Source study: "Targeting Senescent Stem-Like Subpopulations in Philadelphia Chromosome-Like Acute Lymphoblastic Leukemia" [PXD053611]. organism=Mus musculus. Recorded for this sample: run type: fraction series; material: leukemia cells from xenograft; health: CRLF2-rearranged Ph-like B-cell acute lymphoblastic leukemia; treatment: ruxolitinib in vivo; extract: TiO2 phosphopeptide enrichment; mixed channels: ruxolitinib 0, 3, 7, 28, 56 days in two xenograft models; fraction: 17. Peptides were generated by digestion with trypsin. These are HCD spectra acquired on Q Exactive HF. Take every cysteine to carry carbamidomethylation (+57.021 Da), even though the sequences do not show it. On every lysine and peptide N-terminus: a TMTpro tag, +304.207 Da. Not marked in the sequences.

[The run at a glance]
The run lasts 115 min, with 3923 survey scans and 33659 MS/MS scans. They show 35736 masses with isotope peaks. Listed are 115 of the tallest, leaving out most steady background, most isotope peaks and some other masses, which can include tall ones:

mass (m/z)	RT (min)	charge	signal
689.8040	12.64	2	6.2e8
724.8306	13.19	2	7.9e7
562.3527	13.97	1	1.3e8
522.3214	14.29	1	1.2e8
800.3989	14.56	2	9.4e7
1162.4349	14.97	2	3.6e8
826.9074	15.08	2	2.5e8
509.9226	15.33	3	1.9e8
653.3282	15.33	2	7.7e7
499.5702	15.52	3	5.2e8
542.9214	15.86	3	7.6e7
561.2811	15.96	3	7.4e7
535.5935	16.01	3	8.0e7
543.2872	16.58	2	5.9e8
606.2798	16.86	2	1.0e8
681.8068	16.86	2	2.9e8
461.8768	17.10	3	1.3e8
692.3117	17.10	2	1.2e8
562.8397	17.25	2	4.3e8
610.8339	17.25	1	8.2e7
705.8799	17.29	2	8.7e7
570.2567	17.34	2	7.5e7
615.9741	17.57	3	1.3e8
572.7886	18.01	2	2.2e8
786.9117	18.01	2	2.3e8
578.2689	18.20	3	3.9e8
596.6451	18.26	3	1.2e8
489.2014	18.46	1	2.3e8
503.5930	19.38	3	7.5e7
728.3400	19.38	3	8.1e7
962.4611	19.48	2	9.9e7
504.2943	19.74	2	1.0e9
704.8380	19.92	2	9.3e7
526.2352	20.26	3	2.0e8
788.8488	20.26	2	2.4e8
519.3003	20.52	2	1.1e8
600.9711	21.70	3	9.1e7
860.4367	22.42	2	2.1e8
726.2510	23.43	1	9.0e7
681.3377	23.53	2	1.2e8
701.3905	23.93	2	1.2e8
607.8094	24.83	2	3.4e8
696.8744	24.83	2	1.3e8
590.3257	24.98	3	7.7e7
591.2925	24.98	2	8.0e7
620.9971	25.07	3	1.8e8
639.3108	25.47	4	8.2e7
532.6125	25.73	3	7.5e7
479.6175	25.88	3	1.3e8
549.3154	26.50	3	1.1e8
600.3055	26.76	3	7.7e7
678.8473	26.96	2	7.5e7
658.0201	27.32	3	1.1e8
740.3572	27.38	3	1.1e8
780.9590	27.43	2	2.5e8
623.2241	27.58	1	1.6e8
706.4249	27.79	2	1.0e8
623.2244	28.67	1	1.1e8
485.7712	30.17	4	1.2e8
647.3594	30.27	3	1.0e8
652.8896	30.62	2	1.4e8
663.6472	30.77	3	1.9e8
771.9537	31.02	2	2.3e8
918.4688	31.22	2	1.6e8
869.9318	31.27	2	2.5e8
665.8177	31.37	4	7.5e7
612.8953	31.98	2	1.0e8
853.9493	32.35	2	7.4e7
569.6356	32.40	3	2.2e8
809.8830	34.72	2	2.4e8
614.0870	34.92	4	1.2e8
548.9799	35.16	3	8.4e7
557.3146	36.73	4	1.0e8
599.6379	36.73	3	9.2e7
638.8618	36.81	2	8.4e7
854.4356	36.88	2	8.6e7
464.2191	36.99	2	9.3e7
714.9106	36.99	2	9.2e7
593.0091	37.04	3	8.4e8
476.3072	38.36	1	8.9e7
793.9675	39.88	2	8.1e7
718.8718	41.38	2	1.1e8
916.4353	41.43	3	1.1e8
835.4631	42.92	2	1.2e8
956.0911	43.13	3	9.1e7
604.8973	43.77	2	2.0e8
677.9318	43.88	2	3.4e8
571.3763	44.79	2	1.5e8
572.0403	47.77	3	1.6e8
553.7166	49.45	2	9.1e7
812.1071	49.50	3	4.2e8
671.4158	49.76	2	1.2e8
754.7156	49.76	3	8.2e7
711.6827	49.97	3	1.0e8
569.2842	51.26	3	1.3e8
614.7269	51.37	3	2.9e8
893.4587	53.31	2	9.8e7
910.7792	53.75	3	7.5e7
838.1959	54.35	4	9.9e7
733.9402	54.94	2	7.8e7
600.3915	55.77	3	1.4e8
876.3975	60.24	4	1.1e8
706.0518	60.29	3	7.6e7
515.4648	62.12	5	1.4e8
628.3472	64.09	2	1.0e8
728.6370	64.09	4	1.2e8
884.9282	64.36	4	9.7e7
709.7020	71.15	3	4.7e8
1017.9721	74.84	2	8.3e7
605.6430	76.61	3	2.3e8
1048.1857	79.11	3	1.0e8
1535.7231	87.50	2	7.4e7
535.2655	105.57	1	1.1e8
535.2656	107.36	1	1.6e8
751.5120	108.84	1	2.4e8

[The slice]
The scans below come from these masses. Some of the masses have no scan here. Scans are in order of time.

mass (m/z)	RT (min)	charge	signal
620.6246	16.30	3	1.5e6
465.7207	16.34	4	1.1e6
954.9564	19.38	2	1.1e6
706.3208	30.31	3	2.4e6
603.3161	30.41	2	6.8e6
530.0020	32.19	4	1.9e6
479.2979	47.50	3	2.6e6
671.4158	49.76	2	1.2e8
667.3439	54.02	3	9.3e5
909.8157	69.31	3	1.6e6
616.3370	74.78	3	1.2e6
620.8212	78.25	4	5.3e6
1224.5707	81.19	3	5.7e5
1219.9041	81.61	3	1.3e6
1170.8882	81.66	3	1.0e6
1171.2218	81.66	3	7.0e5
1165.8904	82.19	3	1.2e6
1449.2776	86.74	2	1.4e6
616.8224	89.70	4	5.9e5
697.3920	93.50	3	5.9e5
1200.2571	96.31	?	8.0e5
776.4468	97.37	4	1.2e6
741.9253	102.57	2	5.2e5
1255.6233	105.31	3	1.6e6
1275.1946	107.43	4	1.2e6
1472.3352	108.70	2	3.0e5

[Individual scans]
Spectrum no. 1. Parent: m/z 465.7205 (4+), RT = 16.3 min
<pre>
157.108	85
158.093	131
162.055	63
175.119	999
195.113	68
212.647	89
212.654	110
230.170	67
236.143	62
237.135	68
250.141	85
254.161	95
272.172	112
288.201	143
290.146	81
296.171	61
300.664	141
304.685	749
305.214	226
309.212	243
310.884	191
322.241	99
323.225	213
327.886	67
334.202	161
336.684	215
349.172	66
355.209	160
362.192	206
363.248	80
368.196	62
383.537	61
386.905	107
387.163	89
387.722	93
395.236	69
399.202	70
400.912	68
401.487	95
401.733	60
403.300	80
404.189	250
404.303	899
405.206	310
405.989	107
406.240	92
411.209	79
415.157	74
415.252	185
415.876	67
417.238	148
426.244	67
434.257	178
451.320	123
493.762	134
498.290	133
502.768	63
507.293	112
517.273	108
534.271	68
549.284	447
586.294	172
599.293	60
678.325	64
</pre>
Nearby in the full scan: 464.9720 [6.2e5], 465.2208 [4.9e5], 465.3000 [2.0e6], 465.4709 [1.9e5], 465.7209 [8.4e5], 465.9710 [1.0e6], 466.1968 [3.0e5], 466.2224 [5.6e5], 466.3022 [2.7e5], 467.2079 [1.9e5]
Candidate sequences:
#1 EDEGRRES(+79.97)INDR: 99%
Interpreted peaks:
157.11  y1-H2O
158.09  y1-NH3
175.12  y1
290.15  y2
305.21  cleaved tag
387.16  y3-NH3
404.19  y3
434.26  b1
517.27  y4
549.28  b2
586.29  y5-H3PO4
678.33  b3

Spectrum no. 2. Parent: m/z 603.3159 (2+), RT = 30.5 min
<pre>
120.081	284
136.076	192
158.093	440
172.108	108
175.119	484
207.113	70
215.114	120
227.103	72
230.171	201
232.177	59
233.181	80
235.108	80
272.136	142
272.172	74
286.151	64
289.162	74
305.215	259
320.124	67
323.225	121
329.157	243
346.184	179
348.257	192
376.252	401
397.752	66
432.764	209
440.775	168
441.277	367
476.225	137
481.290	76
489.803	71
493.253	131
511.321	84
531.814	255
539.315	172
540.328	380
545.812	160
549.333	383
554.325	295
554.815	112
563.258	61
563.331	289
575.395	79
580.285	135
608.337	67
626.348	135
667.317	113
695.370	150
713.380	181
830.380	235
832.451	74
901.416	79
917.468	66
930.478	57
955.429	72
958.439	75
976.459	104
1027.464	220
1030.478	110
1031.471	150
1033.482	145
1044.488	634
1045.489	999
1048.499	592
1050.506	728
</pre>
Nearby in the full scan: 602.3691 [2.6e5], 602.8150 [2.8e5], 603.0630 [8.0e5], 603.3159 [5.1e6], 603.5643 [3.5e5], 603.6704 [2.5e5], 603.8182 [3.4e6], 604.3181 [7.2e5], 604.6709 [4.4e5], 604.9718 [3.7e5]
Candidate sequences:
#1 AYSSFGGGR: 99%
Interpreted peaks:
120.08  Imm-F
136.08  Imm-Y
158.09  y1-NH3
175.12  y1
215.11  y2-NH3
272.14  y3-NH3
289.16  y3
305.22  cleaved tag
329.16  y4-NH3
346.18  y4
348.26  a1
376.25  b1
476.23  y5-NH3
493.25  y5
511.32  a2
539.32  b2
563.26  y6-NH3
580.29  y6
608.34  b3-H2O
626.35  b3
667.32  y7
695.37  b4-H2O
713.38  b4
830.38  y8
917.47  b6

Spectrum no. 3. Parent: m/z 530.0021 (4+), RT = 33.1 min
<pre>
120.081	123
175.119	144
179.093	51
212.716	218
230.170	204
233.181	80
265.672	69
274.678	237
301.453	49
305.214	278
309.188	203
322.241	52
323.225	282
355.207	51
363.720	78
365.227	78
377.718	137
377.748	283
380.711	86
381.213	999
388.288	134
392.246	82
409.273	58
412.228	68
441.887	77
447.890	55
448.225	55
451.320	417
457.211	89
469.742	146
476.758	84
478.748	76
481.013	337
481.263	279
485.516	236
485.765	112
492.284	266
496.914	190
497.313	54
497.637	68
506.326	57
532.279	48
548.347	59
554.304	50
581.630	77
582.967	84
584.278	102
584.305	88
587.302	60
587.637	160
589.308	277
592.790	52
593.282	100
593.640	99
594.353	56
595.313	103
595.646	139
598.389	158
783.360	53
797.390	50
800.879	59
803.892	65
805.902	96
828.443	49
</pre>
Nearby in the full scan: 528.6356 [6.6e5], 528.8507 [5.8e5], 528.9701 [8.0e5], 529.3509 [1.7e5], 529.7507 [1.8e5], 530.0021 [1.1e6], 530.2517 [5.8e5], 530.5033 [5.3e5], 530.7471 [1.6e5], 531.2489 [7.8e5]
Candidate sequences:
#1 SRS(+79.97)HS(+79.97)DNDRFK: 99%
Interpreted peaks:
120.08  Imm-F
265.67  b2-H2O++
274.68  b2++
305.21  cleaved tag
309.19  b3-H3PO4++
377.72  b4-H3PO4++
377.75  y3++
392.25  b1
451.32  y1
492.28  y5++
548.35  b2
584.31  y7-H3PO4++
598.39  y2

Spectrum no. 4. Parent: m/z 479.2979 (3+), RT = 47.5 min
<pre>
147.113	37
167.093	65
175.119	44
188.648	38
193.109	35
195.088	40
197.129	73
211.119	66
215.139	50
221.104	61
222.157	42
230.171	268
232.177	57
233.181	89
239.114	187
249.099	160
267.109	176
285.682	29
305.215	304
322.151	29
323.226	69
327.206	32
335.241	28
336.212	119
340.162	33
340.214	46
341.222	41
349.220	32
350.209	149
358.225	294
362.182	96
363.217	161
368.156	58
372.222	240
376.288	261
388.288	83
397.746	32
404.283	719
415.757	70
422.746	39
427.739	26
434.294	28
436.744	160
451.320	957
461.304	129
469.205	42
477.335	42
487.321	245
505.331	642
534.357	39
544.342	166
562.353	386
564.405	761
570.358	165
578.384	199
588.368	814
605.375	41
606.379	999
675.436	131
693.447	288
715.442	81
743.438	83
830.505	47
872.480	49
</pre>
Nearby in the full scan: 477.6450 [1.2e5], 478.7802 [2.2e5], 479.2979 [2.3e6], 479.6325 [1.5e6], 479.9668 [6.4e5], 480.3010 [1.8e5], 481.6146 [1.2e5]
Candidate sequences:
#1 VTTHELK: 99%
Interpreted peaks:
211.12  internal TH-CO
221.10  internal TH-H2O
239.11  internal TH
249.10  internal HE-H2O
267.11  internal HE
305.22  cleaved tag
322.15  internal TTH-H2O
340.16  internal TTH
363.22  b4-H2O++
368.16  internal THE
372.22  b4++
376.29  a1
404.28  b1
415.76  y4++
427.74  b5-H2O++
434.29  y1-NH3
436.74  b5++
451.32  y1
469.21  internal TTHE
477.34  a2
487.32  b2-H2O
505.33  b2
564.41  y2
578.38  a3
588.37  b3-H2O
606.38  b3
675.44  y3-H2O
693.45  y3
715.44  a4
743.44  b4
830.51  y4
872.48  b5

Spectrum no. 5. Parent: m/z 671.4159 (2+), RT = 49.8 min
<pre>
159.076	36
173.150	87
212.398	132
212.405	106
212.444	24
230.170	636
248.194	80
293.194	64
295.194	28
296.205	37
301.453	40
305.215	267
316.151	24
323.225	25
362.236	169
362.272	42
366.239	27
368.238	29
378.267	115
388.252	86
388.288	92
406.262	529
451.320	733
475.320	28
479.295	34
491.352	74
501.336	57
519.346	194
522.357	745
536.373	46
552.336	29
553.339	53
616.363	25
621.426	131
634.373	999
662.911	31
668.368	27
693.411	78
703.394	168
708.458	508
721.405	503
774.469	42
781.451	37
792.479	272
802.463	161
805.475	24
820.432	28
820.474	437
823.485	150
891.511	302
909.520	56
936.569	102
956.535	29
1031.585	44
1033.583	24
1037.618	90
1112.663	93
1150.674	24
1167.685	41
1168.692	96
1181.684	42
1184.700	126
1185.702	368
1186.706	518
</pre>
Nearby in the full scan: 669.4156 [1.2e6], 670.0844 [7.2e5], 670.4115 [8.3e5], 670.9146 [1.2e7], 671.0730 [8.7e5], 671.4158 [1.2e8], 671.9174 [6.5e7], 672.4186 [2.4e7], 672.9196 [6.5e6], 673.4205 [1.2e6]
Candidate sequences:
#1 TLDSVAK: 99%
Interpreted peaks:
305.22  cleaved tag
316.15  internal LDS
378.27  a1
406.26  b1
451.32  y1
491.35  a2
501.34  b2-H2O
519.35  b2
522.36  y2
616.36  b3-H2O
621.43  y3
634.37  b3
693.41  a4
703.39  b4-H2O
708.46  y4
721.41  b4
792.48  a5
802.46  b5-H2O
805.48  y5-H2O
820.47  b5
823.49  y5
891.51  b6
936.57  y6

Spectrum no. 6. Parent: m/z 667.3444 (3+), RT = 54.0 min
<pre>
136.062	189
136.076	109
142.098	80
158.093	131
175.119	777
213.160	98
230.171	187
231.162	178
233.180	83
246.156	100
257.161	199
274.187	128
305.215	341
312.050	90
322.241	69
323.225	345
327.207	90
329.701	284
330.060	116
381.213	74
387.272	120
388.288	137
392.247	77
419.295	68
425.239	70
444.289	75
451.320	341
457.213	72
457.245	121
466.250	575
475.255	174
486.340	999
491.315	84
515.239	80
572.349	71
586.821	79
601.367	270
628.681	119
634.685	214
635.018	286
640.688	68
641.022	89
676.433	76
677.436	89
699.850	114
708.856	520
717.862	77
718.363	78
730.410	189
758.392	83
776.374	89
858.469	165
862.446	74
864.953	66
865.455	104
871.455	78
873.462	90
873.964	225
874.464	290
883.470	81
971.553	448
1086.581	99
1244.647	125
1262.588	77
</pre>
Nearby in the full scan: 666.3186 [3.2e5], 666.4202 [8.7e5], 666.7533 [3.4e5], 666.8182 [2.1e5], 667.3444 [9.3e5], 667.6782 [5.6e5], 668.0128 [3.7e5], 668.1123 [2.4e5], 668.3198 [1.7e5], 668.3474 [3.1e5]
Candidate sequences:
#1 RQS(+79.97)GTDLQEDVIVR: 99%
Interpreted peaks:
158.09  y1-NH3
175.12  y1
213.16  internal VI
231.16  b1++
257.16  y2-NH3
274.19  y2
305.22  cleaved tag
329.70  b3-H3PO4++
387.27  y3
466.25  b6-H3PO4++
486.34  y4
515.24  b6++
572.35  b2-NH3
586.82  b8-H3PO4++
601.37  y5
634.69  precursor-H3PO4+++
635.02  precursor-H3PO4+++ M+1
708.86  b10-H3PO4++
730.41  y6
758.39  b11-H3PO4++
858.47  y7
971.55  y8
1086.58  y9
1244.65  y11

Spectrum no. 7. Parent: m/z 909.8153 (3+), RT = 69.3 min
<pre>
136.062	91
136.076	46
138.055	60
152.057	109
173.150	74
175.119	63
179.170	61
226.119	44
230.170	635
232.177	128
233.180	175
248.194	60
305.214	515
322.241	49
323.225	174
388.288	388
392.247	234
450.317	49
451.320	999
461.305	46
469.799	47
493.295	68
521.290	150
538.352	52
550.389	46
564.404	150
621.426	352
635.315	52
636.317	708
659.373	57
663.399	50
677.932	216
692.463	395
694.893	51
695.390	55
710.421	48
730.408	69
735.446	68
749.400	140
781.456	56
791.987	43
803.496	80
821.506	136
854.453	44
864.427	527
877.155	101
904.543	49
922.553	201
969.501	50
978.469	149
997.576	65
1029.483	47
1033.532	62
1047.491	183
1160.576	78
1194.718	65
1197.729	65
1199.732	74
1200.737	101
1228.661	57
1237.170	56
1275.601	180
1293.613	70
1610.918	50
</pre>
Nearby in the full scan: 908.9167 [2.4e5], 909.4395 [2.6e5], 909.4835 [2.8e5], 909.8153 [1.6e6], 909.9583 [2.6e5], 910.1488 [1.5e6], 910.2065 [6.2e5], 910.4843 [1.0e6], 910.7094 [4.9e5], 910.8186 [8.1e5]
Candidate sequences:
#1 SEDLDNS(+79.97)IDKTEAGIK: 99%
Interpreted peaks:
305.21  cleaved tag
392.25  b1
451.32  y1
493.30  a2
521.29  b2
564.40  y2
621.43  y3
636.32  b3
663.40  internal KTE
677.93  y7++
692.46  y4
735.45  y8++
749.40  b4
791.99  y9++
803.50  y5-H2O
821.51  y5
854.45  b10-H3PO4++
864.43  b5
877.16  precursor-H3PO4+++
904.54  y6-H2O
922.55  y6
969.50  b12-H3PO4++
978.47  b6
997.58  y13-H3PO4++
1033.53  b14-H3PO4++
1047.49  b7-H3PO4
1160.58  b8-H3PO4
1275.60  b9-H3PO4

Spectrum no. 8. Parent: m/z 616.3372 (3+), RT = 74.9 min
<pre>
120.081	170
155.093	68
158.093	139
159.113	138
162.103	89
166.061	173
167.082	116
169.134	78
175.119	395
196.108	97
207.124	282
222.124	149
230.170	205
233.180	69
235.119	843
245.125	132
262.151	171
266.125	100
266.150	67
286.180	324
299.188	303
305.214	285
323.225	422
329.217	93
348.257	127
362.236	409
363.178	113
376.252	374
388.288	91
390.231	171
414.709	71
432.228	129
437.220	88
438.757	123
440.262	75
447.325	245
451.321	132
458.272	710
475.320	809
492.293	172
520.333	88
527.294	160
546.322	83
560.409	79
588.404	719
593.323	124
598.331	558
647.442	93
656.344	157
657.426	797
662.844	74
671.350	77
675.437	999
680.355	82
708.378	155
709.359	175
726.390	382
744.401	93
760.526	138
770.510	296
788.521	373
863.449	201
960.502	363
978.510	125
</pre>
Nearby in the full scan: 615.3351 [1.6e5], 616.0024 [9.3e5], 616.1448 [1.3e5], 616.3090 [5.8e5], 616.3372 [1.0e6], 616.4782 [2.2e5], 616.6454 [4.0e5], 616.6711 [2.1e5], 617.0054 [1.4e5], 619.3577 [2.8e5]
Candidate sequences:
#1 GILSLPHQAS(+79.97)PVSR with an M+1 precursor: 99%
Interpreted peaks:
158.09  y1-NH3
175.12  y1
207.12  internal PH-CO
235.12  internal PH
245.13  y2-NH3
262.15  y2
266.13  internal HQ
305.21  cleaved tag
362.24  b1
363.18  internal PHQ
432.23  y8-H3PO4++
440.26  y4-H2O
447.33  a2
458.27  y4
475.32  b2
527.29  y5-H3PO4
560.41  a3
588.40  b3
598.33  y6-H3PO4
647.44  a4
657.43  b4-H2O
675.44  b4
726.39  y7-H3PO4
760.53  a5
770.51  b5-H2O
788.52  b5
863.45  y8-H3PO4
960.50  y9-H3PO4

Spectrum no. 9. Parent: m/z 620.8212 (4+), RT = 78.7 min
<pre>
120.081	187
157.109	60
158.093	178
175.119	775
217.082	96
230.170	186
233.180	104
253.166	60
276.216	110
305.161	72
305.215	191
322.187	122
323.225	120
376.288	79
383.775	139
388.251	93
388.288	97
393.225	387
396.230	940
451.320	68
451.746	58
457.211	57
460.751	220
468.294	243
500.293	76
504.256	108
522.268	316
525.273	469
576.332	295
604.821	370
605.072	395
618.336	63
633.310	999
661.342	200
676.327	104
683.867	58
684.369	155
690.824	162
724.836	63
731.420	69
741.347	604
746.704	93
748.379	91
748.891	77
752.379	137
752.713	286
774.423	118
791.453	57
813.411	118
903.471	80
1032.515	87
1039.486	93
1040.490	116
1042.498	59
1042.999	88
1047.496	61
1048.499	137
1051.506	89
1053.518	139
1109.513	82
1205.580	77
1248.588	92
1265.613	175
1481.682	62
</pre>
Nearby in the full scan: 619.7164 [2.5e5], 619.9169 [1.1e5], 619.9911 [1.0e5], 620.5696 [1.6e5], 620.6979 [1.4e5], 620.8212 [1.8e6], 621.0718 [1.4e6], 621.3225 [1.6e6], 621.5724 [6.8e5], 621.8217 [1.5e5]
Candidate sequences:
#1 M(+15.99)KDTDSEEEIREAFR: 99%
Interpreted peaks:
120.08  Imm-F
157.11  y1-H2O
158.09  y1-NH3
175.12  y1
217.08  internal DT
305.16  y2-NH3
305.22  cleaved tag
322.19  y2
393.23  y3
396.23  y6++
451.75  y7-H2O++
460.75  y7++
500.29  b3++
504.26  y4-H2O
522.27  y4
525.27  y8++
604.82  precursor-CH4SO++++
605.07  precursor-CH4SO++++ M+1
633.31  y10++
661.34  y5-NH3
690.82  y11++
741.35  y12++
774.42  y6-NH3
791.45  y6
903.47  y7-NH3
1032.52  y8-NH3
1248.59  y10-NH3
1265.61  y10
1481.68  y12

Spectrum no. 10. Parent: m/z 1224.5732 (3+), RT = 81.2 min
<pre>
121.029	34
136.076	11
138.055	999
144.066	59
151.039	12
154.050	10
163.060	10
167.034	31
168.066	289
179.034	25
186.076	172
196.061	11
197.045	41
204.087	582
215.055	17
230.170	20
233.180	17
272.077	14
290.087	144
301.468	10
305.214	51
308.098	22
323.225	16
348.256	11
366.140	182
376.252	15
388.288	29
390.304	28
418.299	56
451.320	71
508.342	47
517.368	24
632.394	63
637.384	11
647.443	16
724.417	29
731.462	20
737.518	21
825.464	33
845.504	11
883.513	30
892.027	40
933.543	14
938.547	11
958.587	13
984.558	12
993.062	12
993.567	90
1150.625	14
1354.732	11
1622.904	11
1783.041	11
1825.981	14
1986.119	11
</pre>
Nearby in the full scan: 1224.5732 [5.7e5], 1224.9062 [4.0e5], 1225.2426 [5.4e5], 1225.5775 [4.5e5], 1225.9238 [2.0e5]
Candidate sequences:
#1 IVDVN(+1888.65)LTSEGK: 90%
Interpreted peaks:
138.06  oxonium HexNAc fragment
144.07  oxonium HexNAc fragment
168.07  oxonium HexNAc-2H2O
186.08  oxonium HexNAc-H2O
204.09  oxonium HexNAc
290.09  oxonium NeuGc-H2O
305.21  cleaved tag
308.10  oxonium NeuGc
366.14  oxonium HexHexNAc
390.30  a1
418.30  b1
451.32  y1
508.34  y2
517.37  b2
632.39  b3
637.38  y3
724.42  y4
731.46  b4
825.46  y5
845.50  b5
892.03  Y0++
938.55  y6
958.59  b6
993.57  Y1++
1783.04  Y0
1986.12  Y1

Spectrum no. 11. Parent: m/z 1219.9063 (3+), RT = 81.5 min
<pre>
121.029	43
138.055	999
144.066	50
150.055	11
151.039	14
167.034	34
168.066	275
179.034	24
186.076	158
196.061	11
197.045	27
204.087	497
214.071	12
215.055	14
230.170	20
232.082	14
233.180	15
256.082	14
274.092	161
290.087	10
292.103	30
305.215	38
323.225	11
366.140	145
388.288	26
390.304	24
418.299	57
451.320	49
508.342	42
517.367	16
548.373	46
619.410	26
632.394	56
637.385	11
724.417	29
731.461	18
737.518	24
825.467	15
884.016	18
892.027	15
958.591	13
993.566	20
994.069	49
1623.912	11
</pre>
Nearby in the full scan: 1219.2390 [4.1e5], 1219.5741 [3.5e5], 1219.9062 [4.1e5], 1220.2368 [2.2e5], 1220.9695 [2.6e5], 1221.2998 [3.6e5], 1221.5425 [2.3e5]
Candidate sequences:
#1 IVDVN(+1872.65)LTSEGK with an M+2 precursor: 90%
Interpreted peaks:
138.06  oxonium HexNAc fragment
144.07  oxonium HexNAc fragment
168.07  oxonium HexNAc-2H2O
186.08  oxonium HexNAc-H2O
204.09  oxonium HexNAc
274.09  oxonium NeuAc-H2O
292.10  oxonium NeuAc
305.22  cleaved tag
366.14  oxonium HexHexNAc
390.30  a1
418.30  b1
451.32  y1
508.34  y2
517.37  b2
632.39  b3
637.39  y3
724.42  y4
731.46  b4
825.47  y5
892.03  Y0++
958.59  b6
993.57  Y1++
994.07  Y1++ M+1

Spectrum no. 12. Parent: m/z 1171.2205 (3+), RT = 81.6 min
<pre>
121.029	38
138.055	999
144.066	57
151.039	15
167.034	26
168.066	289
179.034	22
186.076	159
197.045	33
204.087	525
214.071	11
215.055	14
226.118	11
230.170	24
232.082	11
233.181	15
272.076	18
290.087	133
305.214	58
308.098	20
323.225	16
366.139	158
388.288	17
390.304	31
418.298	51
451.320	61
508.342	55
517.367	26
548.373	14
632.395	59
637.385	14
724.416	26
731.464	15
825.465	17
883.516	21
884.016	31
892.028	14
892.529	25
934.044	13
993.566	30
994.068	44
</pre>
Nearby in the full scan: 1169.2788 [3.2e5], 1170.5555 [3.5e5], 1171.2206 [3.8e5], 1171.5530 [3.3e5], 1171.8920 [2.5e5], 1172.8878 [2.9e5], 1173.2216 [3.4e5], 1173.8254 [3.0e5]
Candidate sequences:
#1 IVDVN(+1726.59)LTSEGK with an M+2 precursor: 90%
Interpreted peaks:
138.06  oxonium HexNAc fragment
144.07  oxonium HexNAc fragment
168.07  oxonium HexNAc-2H2O
186.08  oxonium HexNAc-H2O
204.09  oxonium HexNAc
290.09  oxonium NeuGc-H2O
305.21  cleaved tag
308.10  oxonium NeuGc
366.14  oxonium HexHexNAc
390.30  a1
418.30  b1
451.32  y1
508.34  y2
517.37  b2
632.40  b3
637.39  y3
724.42  y4
731.46  b4
825.47  y5
892.03  Y0++
892.53  Y0++ M+1
993.57  Y1++
994.07  Y1++ M+1

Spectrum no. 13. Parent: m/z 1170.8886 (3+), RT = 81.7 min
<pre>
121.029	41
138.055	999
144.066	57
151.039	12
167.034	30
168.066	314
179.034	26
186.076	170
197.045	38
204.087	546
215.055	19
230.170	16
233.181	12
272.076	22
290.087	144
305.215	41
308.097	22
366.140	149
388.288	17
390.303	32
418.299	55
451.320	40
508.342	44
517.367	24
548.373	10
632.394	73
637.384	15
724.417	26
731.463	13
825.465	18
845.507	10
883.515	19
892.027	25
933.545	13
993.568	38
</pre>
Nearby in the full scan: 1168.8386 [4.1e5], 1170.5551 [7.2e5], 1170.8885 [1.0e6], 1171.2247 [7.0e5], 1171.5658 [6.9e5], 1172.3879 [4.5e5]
Candidate sequences:
#1 IVDVN(+1726.59)LTSEGK with an M+1 precursor: 90%
Interpreted peaks:
138.06  oxonium HexNAc fragment
144.07  oxonium HexNAc fragment
168.07  oxonium HexNAc-2H2O
186.08  oxonium HexNAc-H2O
204.09  oxonium HexNAc
290.09  oxonium NeuGc-H2O
305.22  cleaved tag
308.10  oxonium NeuGc
366.14  oxonium HexHexNAc
390.30  a1
418.30  b1
451.32  y1
508.34  y2
517.37  b2
632.39  b3
637.38  y3
724.42  y4
731.46  b4
825.47  y5
845.51  b5
892.03  Y0++
993.57  Y1++

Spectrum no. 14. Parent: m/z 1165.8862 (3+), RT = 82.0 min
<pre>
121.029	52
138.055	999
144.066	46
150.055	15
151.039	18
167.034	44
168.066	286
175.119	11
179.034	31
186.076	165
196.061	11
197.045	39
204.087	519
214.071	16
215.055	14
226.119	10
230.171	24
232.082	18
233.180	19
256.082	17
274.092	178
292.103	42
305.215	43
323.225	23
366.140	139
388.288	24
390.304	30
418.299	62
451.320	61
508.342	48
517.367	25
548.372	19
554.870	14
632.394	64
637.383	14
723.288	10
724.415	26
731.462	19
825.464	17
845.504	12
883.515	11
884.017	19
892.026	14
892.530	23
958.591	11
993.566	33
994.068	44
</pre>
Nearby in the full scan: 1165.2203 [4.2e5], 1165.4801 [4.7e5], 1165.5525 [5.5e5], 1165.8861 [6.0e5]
Candidate sequences:
#1 IVDVN(+1710.60)LTSEGK with an M+2 precursor: 90%
Interpreted peaks:
138.06  oxonium HexNAc fragment
144.07  oxonium HexNAc fragment
168.07  oxonium HexNAc-2H2O
186.08  oxonium HexNAc-H2O
204.09  oxonium HexNAc
274.09  oxonium NeuAc-H2O
292.10  oxonium NeuAc
305.22  cleaved tag
366.14  oxonium HexHexNAc
390.30  a1
418.30  b1
451.32  y1
508.34  y2
517.37  b2
632.39  b3
637.38  y3
724.42  y4
731.46  b4
825.46  y5
845.50  b5
892.03  Y0++
892.53  Y0++ M+1
958.59  b6
993.57  Y1++
994.07  Y1++ M+1

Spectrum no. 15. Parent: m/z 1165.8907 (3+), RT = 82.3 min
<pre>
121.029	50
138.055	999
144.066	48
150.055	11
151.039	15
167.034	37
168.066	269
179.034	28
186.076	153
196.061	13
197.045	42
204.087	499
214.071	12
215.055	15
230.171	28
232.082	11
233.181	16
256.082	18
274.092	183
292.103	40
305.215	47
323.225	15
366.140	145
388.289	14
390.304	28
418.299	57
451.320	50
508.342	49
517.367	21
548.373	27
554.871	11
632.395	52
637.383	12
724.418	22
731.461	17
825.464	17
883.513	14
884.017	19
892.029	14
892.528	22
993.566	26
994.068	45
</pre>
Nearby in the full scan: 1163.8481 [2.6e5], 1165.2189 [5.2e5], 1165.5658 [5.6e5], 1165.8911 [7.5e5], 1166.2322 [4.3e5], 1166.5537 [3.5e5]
Candidate sequences:
#1 IVDVN(+1710.60)LTSEGK with an M+2 precursor: 90%
Interpreted peaks:
138.06  oxonium HexNAc fragment
144.07  oxonium HexNAc fragment
168.07  oxonium HexNAc-2H2O
186.08  oxonium HexNAc-H2O
204.09  oxonium HexNAc
274.09  oxonium NeuAc-H2O
292.10  oxonium NeuAc
305.22  cleaved tag
366.14  oxonium HexHexNAc
390.30  a1
418.30  b1
451.32  y1
508.34  y2
517.37  b2
632.40  b3
637.38  y3
724.42  y4
731.46  b4
825.46  y5
892.03  Y0++
892.53  Y0++ M+1
993.57  Y1++
994.07  Y1++ M+1

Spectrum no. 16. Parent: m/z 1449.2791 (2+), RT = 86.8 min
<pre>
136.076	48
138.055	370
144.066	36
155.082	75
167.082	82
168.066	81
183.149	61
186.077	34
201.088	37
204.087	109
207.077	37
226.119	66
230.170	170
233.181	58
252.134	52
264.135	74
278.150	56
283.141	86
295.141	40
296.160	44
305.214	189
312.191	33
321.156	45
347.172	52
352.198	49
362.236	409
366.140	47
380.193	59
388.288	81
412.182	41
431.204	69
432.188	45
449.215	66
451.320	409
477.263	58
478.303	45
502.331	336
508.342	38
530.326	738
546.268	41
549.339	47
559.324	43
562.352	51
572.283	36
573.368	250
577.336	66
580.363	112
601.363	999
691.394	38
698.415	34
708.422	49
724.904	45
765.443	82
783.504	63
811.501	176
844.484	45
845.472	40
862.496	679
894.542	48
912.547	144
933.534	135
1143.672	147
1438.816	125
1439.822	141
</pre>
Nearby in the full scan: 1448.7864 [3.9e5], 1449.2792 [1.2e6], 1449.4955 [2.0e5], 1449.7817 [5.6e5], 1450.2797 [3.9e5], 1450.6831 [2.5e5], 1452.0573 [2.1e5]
Candidate sequences:
#1 GPAAPLTPGPQS(+79.97)PPTPLAPGQEK with an M+1 precursor: 98%
Interpreted peaks:
155.08  internal PG
226.12  internal PQ
252.13  internal PGP
278.15  internal PPT-H2O
283.14  internal GPQ
296.16  internal PPT
305.21  cleaved tag
312.19  internal PLT
362.24  b1
380.19  internal PGPQ
412.18  internal PGQE
451.32  y1
502.33  a3
530.33  b3
562.35  y2-H2O
573.37  a4
577.34  internal PPTPLA
580.36  y2
601.36  b4
691.39  y3-NH3
698.42  b5
708.42  y3
765.44  y4
783.50  a6
811.50  b6
844.48  y5-H2O
845.47  y5-NH3
862.50  y5
894.54  b7-H2O
912.55  b7
933.53  y6
1143.67  y8
1438.82  y11
1439.82  y11 M+1

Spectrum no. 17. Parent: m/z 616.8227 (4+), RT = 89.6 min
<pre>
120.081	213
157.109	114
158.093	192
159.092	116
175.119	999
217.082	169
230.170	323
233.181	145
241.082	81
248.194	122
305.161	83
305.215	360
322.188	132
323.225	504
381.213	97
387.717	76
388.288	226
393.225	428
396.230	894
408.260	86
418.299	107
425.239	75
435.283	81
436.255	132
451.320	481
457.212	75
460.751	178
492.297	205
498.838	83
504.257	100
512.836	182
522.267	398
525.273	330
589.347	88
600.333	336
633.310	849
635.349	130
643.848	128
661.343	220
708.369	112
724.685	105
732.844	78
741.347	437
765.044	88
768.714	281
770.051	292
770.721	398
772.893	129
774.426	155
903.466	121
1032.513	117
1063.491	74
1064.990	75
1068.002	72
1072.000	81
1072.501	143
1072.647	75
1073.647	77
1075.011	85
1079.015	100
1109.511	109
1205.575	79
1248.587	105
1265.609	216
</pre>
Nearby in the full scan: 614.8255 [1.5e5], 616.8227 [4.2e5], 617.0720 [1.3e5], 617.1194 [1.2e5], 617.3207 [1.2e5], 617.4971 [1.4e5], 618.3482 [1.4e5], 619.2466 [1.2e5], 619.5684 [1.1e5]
Relative to scan 9, the neutral mass is about 15.99 Da lighter. Recurring here: that scan's y3, y4, y6++, y7++, y8++, y10, y10++ and y12++. Shifted by that mass, divided by the ion's charge: that scan's b3++ to 492.30.
Candidate sequences:
#1 MKDTDSEEEIREAFR: 99%
Interpreted peaks:
120.08  Imm-F
157.11  y1-H2O
158.09  y1-NH3
175.12  y1
217.08  internal DT
305.16  y2-NH3
305.22  cleaved tag
322.19  y2
387.72  y6-NH3++
393.23  y3
396.23  y6++
408.26  a1
436.26  b1
460.75  y7++
492.30  b3++
504.26  y4-H2O
522.27  y4
525.27  y8++
600.33  b5++
633.31  y10++
643.85  b6++
661.34  y5-NH3
708.37  b7++
741.35  y12++
772.89  b8++
774.43  y6-NH3
903.47  y7-NH3
1032.51  y8-NH3
1248.59  y10-NH3
1265.61  y10

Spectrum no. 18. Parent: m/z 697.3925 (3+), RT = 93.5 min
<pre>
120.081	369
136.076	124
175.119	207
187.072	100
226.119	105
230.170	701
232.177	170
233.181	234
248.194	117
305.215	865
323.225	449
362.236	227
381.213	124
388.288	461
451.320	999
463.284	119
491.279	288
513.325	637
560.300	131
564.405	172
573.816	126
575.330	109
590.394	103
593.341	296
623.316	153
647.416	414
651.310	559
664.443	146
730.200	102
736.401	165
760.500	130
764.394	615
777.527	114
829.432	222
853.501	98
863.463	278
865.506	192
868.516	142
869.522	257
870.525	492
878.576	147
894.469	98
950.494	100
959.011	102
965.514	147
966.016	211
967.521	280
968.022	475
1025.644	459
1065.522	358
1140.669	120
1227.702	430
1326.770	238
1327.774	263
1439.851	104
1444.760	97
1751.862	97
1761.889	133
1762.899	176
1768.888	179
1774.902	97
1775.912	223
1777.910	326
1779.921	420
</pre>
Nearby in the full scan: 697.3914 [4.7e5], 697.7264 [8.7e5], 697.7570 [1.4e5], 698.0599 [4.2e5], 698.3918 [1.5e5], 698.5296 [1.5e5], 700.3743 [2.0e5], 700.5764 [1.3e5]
Candidate sequences:
#1 GECIVSDFTIGRK: 99%
Interpreted peaks:
120.08  Imm-F
305.22  cleaved tag
362.24  b1
451.32  y1
463.28  a2
491.28  b2
513.33  y6++
590.39  y2-NH3
623.32  a3
647.42  y3-NH3
651.31  b3
664.44  y3
736.40  a4
760.50  y4-NH3
764.39  b4
777.53  y4
863.46  b5
878.58  y5
950.49  b6
1025.64  y6
1065.52  b7
1140.67  y7
1227.70  y8
1326.77  y9
1327.77  y9 M+1
1439.85  y10

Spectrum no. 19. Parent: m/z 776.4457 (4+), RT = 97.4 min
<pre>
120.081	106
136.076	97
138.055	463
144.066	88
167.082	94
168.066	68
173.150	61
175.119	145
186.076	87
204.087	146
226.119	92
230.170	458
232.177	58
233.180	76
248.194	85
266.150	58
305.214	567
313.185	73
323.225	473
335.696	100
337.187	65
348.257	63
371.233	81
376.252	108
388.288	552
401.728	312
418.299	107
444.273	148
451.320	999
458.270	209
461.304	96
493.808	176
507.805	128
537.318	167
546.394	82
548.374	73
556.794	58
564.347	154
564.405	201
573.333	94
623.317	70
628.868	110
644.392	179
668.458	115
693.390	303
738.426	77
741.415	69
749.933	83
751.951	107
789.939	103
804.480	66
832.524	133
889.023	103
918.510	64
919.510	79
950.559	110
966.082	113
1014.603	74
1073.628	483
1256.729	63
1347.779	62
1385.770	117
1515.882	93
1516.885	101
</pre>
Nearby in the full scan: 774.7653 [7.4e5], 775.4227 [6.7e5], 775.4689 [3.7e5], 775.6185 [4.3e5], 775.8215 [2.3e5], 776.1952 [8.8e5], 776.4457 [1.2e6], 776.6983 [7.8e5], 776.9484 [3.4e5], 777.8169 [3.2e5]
Candidate sequences:
#1 SRQGS(+79.97)LVLEELKPGSGPNLK with an M+1 precursor: 85%
#2 S(+79.97)RQGSLVLEELKPGSGPNLK with an M+1 precursor: 10%
The doubt is over which residue is modified.
Interpreted peaks (best match):
305.21  cleaved tag
401.73  b5-H3PO4++
451.32  y1
458.27  b6-H3PO4++
507.81  b7-H3PO4++
537.32  y8++
546.39  y2-H2O
556.79  b7++
564.35  b8-H3PO4++
564.41  y2
628.87  b9-H3PO4++
693.39  b10-H3PO4++
749.93  b11-H3PO4++
804.48  internal EELK
832.52  y5
966.08  b12-H3PO4++
1014.60  b7-H3PO4
1073.63  y8
1256.73  b9-H3PO4
1385.77  b10-H3PO4

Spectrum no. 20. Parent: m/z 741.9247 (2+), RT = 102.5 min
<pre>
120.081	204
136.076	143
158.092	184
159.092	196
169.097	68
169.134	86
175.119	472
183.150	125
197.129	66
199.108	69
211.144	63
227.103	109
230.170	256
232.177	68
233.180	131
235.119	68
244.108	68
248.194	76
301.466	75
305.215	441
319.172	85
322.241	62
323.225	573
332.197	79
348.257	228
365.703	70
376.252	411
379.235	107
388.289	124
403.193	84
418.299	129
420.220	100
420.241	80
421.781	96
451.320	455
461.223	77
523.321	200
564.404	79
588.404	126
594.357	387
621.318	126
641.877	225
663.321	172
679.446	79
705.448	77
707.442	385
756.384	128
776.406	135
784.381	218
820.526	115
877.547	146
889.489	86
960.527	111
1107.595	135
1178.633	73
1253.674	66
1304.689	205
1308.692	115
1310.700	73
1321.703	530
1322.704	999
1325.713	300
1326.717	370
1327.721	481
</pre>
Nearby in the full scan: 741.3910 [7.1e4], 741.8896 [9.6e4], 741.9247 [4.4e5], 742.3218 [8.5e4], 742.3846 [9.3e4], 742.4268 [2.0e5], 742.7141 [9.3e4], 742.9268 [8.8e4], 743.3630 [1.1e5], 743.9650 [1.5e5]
Candidate sequences:
#1 AFALLGWTGSR: 99%
Interpreted peaks:
120.08  Imm-F
158.09  y1-NH3
159.09  Imm-W
175.12  y1
305.22  cleaved tag
319.17  y3
332.20  internal FAL
348.26  a1
376.25  b1
403.19  y4-NH3
420.22  y4
523.32  b2
594.36  b3
663.32  y6
679.45  a4
707.44  b4
776.41  y7
820.53  b5
877.55  b6
889.49  y8
960.53  y9
1107.60  y10

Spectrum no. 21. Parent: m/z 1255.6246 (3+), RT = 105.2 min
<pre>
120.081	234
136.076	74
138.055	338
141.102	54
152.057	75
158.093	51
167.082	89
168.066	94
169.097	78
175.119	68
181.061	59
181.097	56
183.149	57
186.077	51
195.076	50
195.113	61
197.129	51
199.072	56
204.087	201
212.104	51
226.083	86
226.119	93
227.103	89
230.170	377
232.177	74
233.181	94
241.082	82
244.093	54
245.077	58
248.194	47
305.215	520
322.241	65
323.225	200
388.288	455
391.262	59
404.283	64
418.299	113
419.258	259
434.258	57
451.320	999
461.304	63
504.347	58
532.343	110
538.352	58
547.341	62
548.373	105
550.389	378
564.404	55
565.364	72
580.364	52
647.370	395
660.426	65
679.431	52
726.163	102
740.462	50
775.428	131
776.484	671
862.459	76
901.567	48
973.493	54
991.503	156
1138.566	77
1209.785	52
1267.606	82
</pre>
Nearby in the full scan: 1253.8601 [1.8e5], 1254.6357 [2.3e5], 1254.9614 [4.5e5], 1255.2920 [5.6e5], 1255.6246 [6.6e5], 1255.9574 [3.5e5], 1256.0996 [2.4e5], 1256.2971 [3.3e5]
Candidate sequences:
#1 NIDQSEFEGFS(+79.97)FVNS(+79.97)EFLKPEVK with an M+2 precursor: 95%
#2 NIDQSEFEGFS(+79.97)FVN(+0.98)S(+79.97)EFLKPEVK with an M+1 precursor: 5%
Either deamidation, or the instrument picked a heavier isotope.
Interpreted peaks (best match):
120.08  Imm-F
227.10  internal PE
244.09  internal DQ
305.22  cleaved tag
391.26  a1
419.26  b1
451.32  y1
504.35  a2
532.34  b2
550.39  y2
647.37  b3
679.43  y3
775.43  b4
776.48  y4
862.46  b5
973.49  b6-H2O
991.50  b6
1138.57  b7
1267.61  b8

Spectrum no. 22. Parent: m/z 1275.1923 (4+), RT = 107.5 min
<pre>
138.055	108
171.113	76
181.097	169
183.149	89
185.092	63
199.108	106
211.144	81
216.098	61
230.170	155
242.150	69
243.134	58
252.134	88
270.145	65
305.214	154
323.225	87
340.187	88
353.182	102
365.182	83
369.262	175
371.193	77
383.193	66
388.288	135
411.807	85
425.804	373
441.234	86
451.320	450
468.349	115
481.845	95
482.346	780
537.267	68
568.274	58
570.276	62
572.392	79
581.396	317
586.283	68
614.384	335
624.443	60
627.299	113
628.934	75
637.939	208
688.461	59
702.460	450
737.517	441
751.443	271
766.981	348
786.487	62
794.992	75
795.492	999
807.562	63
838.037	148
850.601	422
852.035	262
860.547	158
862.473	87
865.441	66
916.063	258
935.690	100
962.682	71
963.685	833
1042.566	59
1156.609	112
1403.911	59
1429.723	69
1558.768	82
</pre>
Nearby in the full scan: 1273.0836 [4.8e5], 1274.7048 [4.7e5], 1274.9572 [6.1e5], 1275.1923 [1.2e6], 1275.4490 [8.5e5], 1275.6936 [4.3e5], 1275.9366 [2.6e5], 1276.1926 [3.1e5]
Candidate sequences:
#1 KIIPTLEEGLQLPSPTATSQLPLESDAVECLNYQHYK with an M+2 precursor: 65%
#2 KIIPTLEEGLQLPSPTATSQ(+0.98)LPLESDAVECLNYQHYK with an M+1 precursor: 25%
Either deamidation, or the instrument picked a heavier isotope.
Interpreted peaks (best match):
171.11  internal GL
181.10  internal PT-H2O
183.15  internal IP-CO
185.09  internal PS
199.11  internal PT
211.14  internal IP
216.10  internal SQ
242.15  internal LQ
243.13  internal LE
252.13  internal PTA-H2O
270.15  internal PTA
305.21  cleaved tag
340.19  internal PLE
369.26  b1++
371.19  internal PTAT
383.19  internal PSPT
425.80  b2++
441.23  internal PTLE
451.32  y1
482.35  b3++
570.28  internal PTLEE
572.39  b5-H2O++
581.40  b5++
586.28  internal PTATSQ
614.38  y2
627.30  internal PTLEEG
628.93  b6-H2O++
637.94  b6++
702.46  b7++
737.52  b1
751.44  y3
766.98  b8++
786.49  b9-H2O++
795.49  b9++
850.60  b2
852.04  b10++
862.47  y4-NH3
916.06  b11++
935.69  a3
963.69  b3
1042.57  y5
1156.61  y6
1403.91  b7
1429.72  y8
1558.77  y9

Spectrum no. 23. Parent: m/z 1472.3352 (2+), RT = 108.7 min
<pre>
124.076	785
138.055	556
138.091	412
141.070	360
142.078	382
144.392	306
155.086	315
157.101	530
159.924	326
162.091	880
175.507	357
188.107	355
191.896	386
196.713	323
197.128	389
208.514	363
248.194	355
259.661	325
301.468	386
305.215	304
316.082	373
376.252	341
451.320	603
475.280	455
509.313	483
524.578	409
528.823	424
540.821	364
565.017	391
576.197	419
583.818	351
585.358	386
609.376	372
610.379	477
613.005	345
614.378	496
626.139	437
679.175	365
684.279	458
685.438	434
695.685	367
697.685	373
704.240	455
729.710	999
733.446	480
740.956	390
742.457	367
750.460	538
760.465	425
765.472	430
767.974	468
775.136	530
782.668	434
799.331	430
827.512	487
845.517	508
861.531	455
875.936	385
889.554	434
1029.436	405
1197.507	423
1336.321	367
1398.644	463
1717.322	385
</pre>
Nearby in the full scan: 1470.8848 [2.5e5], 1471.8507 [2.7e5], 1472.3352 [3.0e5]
Candidate sequences: not identified

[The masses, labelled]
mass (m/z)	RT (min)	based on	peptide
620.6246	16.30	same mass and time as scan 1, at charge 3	EDEGRRES(+79.97)INDR
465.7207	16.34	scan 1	EDEGRRES(+79.97)INDR
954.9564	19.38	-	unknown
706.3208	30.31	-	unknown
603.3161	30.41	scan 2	AYSSFGGGR
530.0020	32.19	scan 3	SRS(+79.97)HS(+79.97)DNDRFK
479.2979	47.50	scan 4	VTTHELK
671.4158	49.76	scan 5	TLDSVAK
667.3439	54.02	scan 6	RQS(+79.97)GTDLQEDVIVR
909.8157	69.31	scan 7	SEDLDNS(+79.97)IDKTEAGIK
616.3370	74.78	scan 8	GILSLPHQAS(+79.97)PVSR with an M+1 precursor
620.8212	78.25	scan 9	M(+15.99)KDTDSEEEIREAFR
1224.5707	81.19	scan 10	IVDVN(+1888.65)LTSEGK
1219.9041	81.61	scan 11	IVDVN(+1872.65)LTSEGK with an M+2 precursor
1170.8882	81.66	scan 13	IVDVN(+1726.59)LTSEGK with an M+1 precursor
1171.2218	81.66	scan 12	IVDVN(+1726.59)LTSEGK with an M+2 precursor
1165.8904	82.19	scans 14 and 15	IVDVN(+1710.60)LTSEGK with an M+2 precursor
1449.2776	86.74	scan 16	GPAAPLTPGPQS(+79.97)PPTPLAPGQEK with an M+1 precursor
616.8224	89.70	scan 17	MKDTDSEEEIREAFR
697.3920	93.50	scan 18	GECIVSDFTIGRK
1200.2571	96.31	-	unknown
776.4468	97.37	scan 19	SRQGS(+79.97)LVLEELKPGSGPNLK with an M+1 precursor (site uncertain)
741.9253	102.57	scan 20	AFALLGWTGSR
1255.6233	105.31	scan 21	NIDQSEFEGFS(+79.97)FVNS(+79.97)EFLKPEVK with an M+2 precursor
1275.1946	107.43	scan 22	KIIPTLEEGLQLPSPTATSQLPLESDAVECLNYQHYK with an M+2 precursor (uncertain)
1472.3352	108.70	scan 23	unknown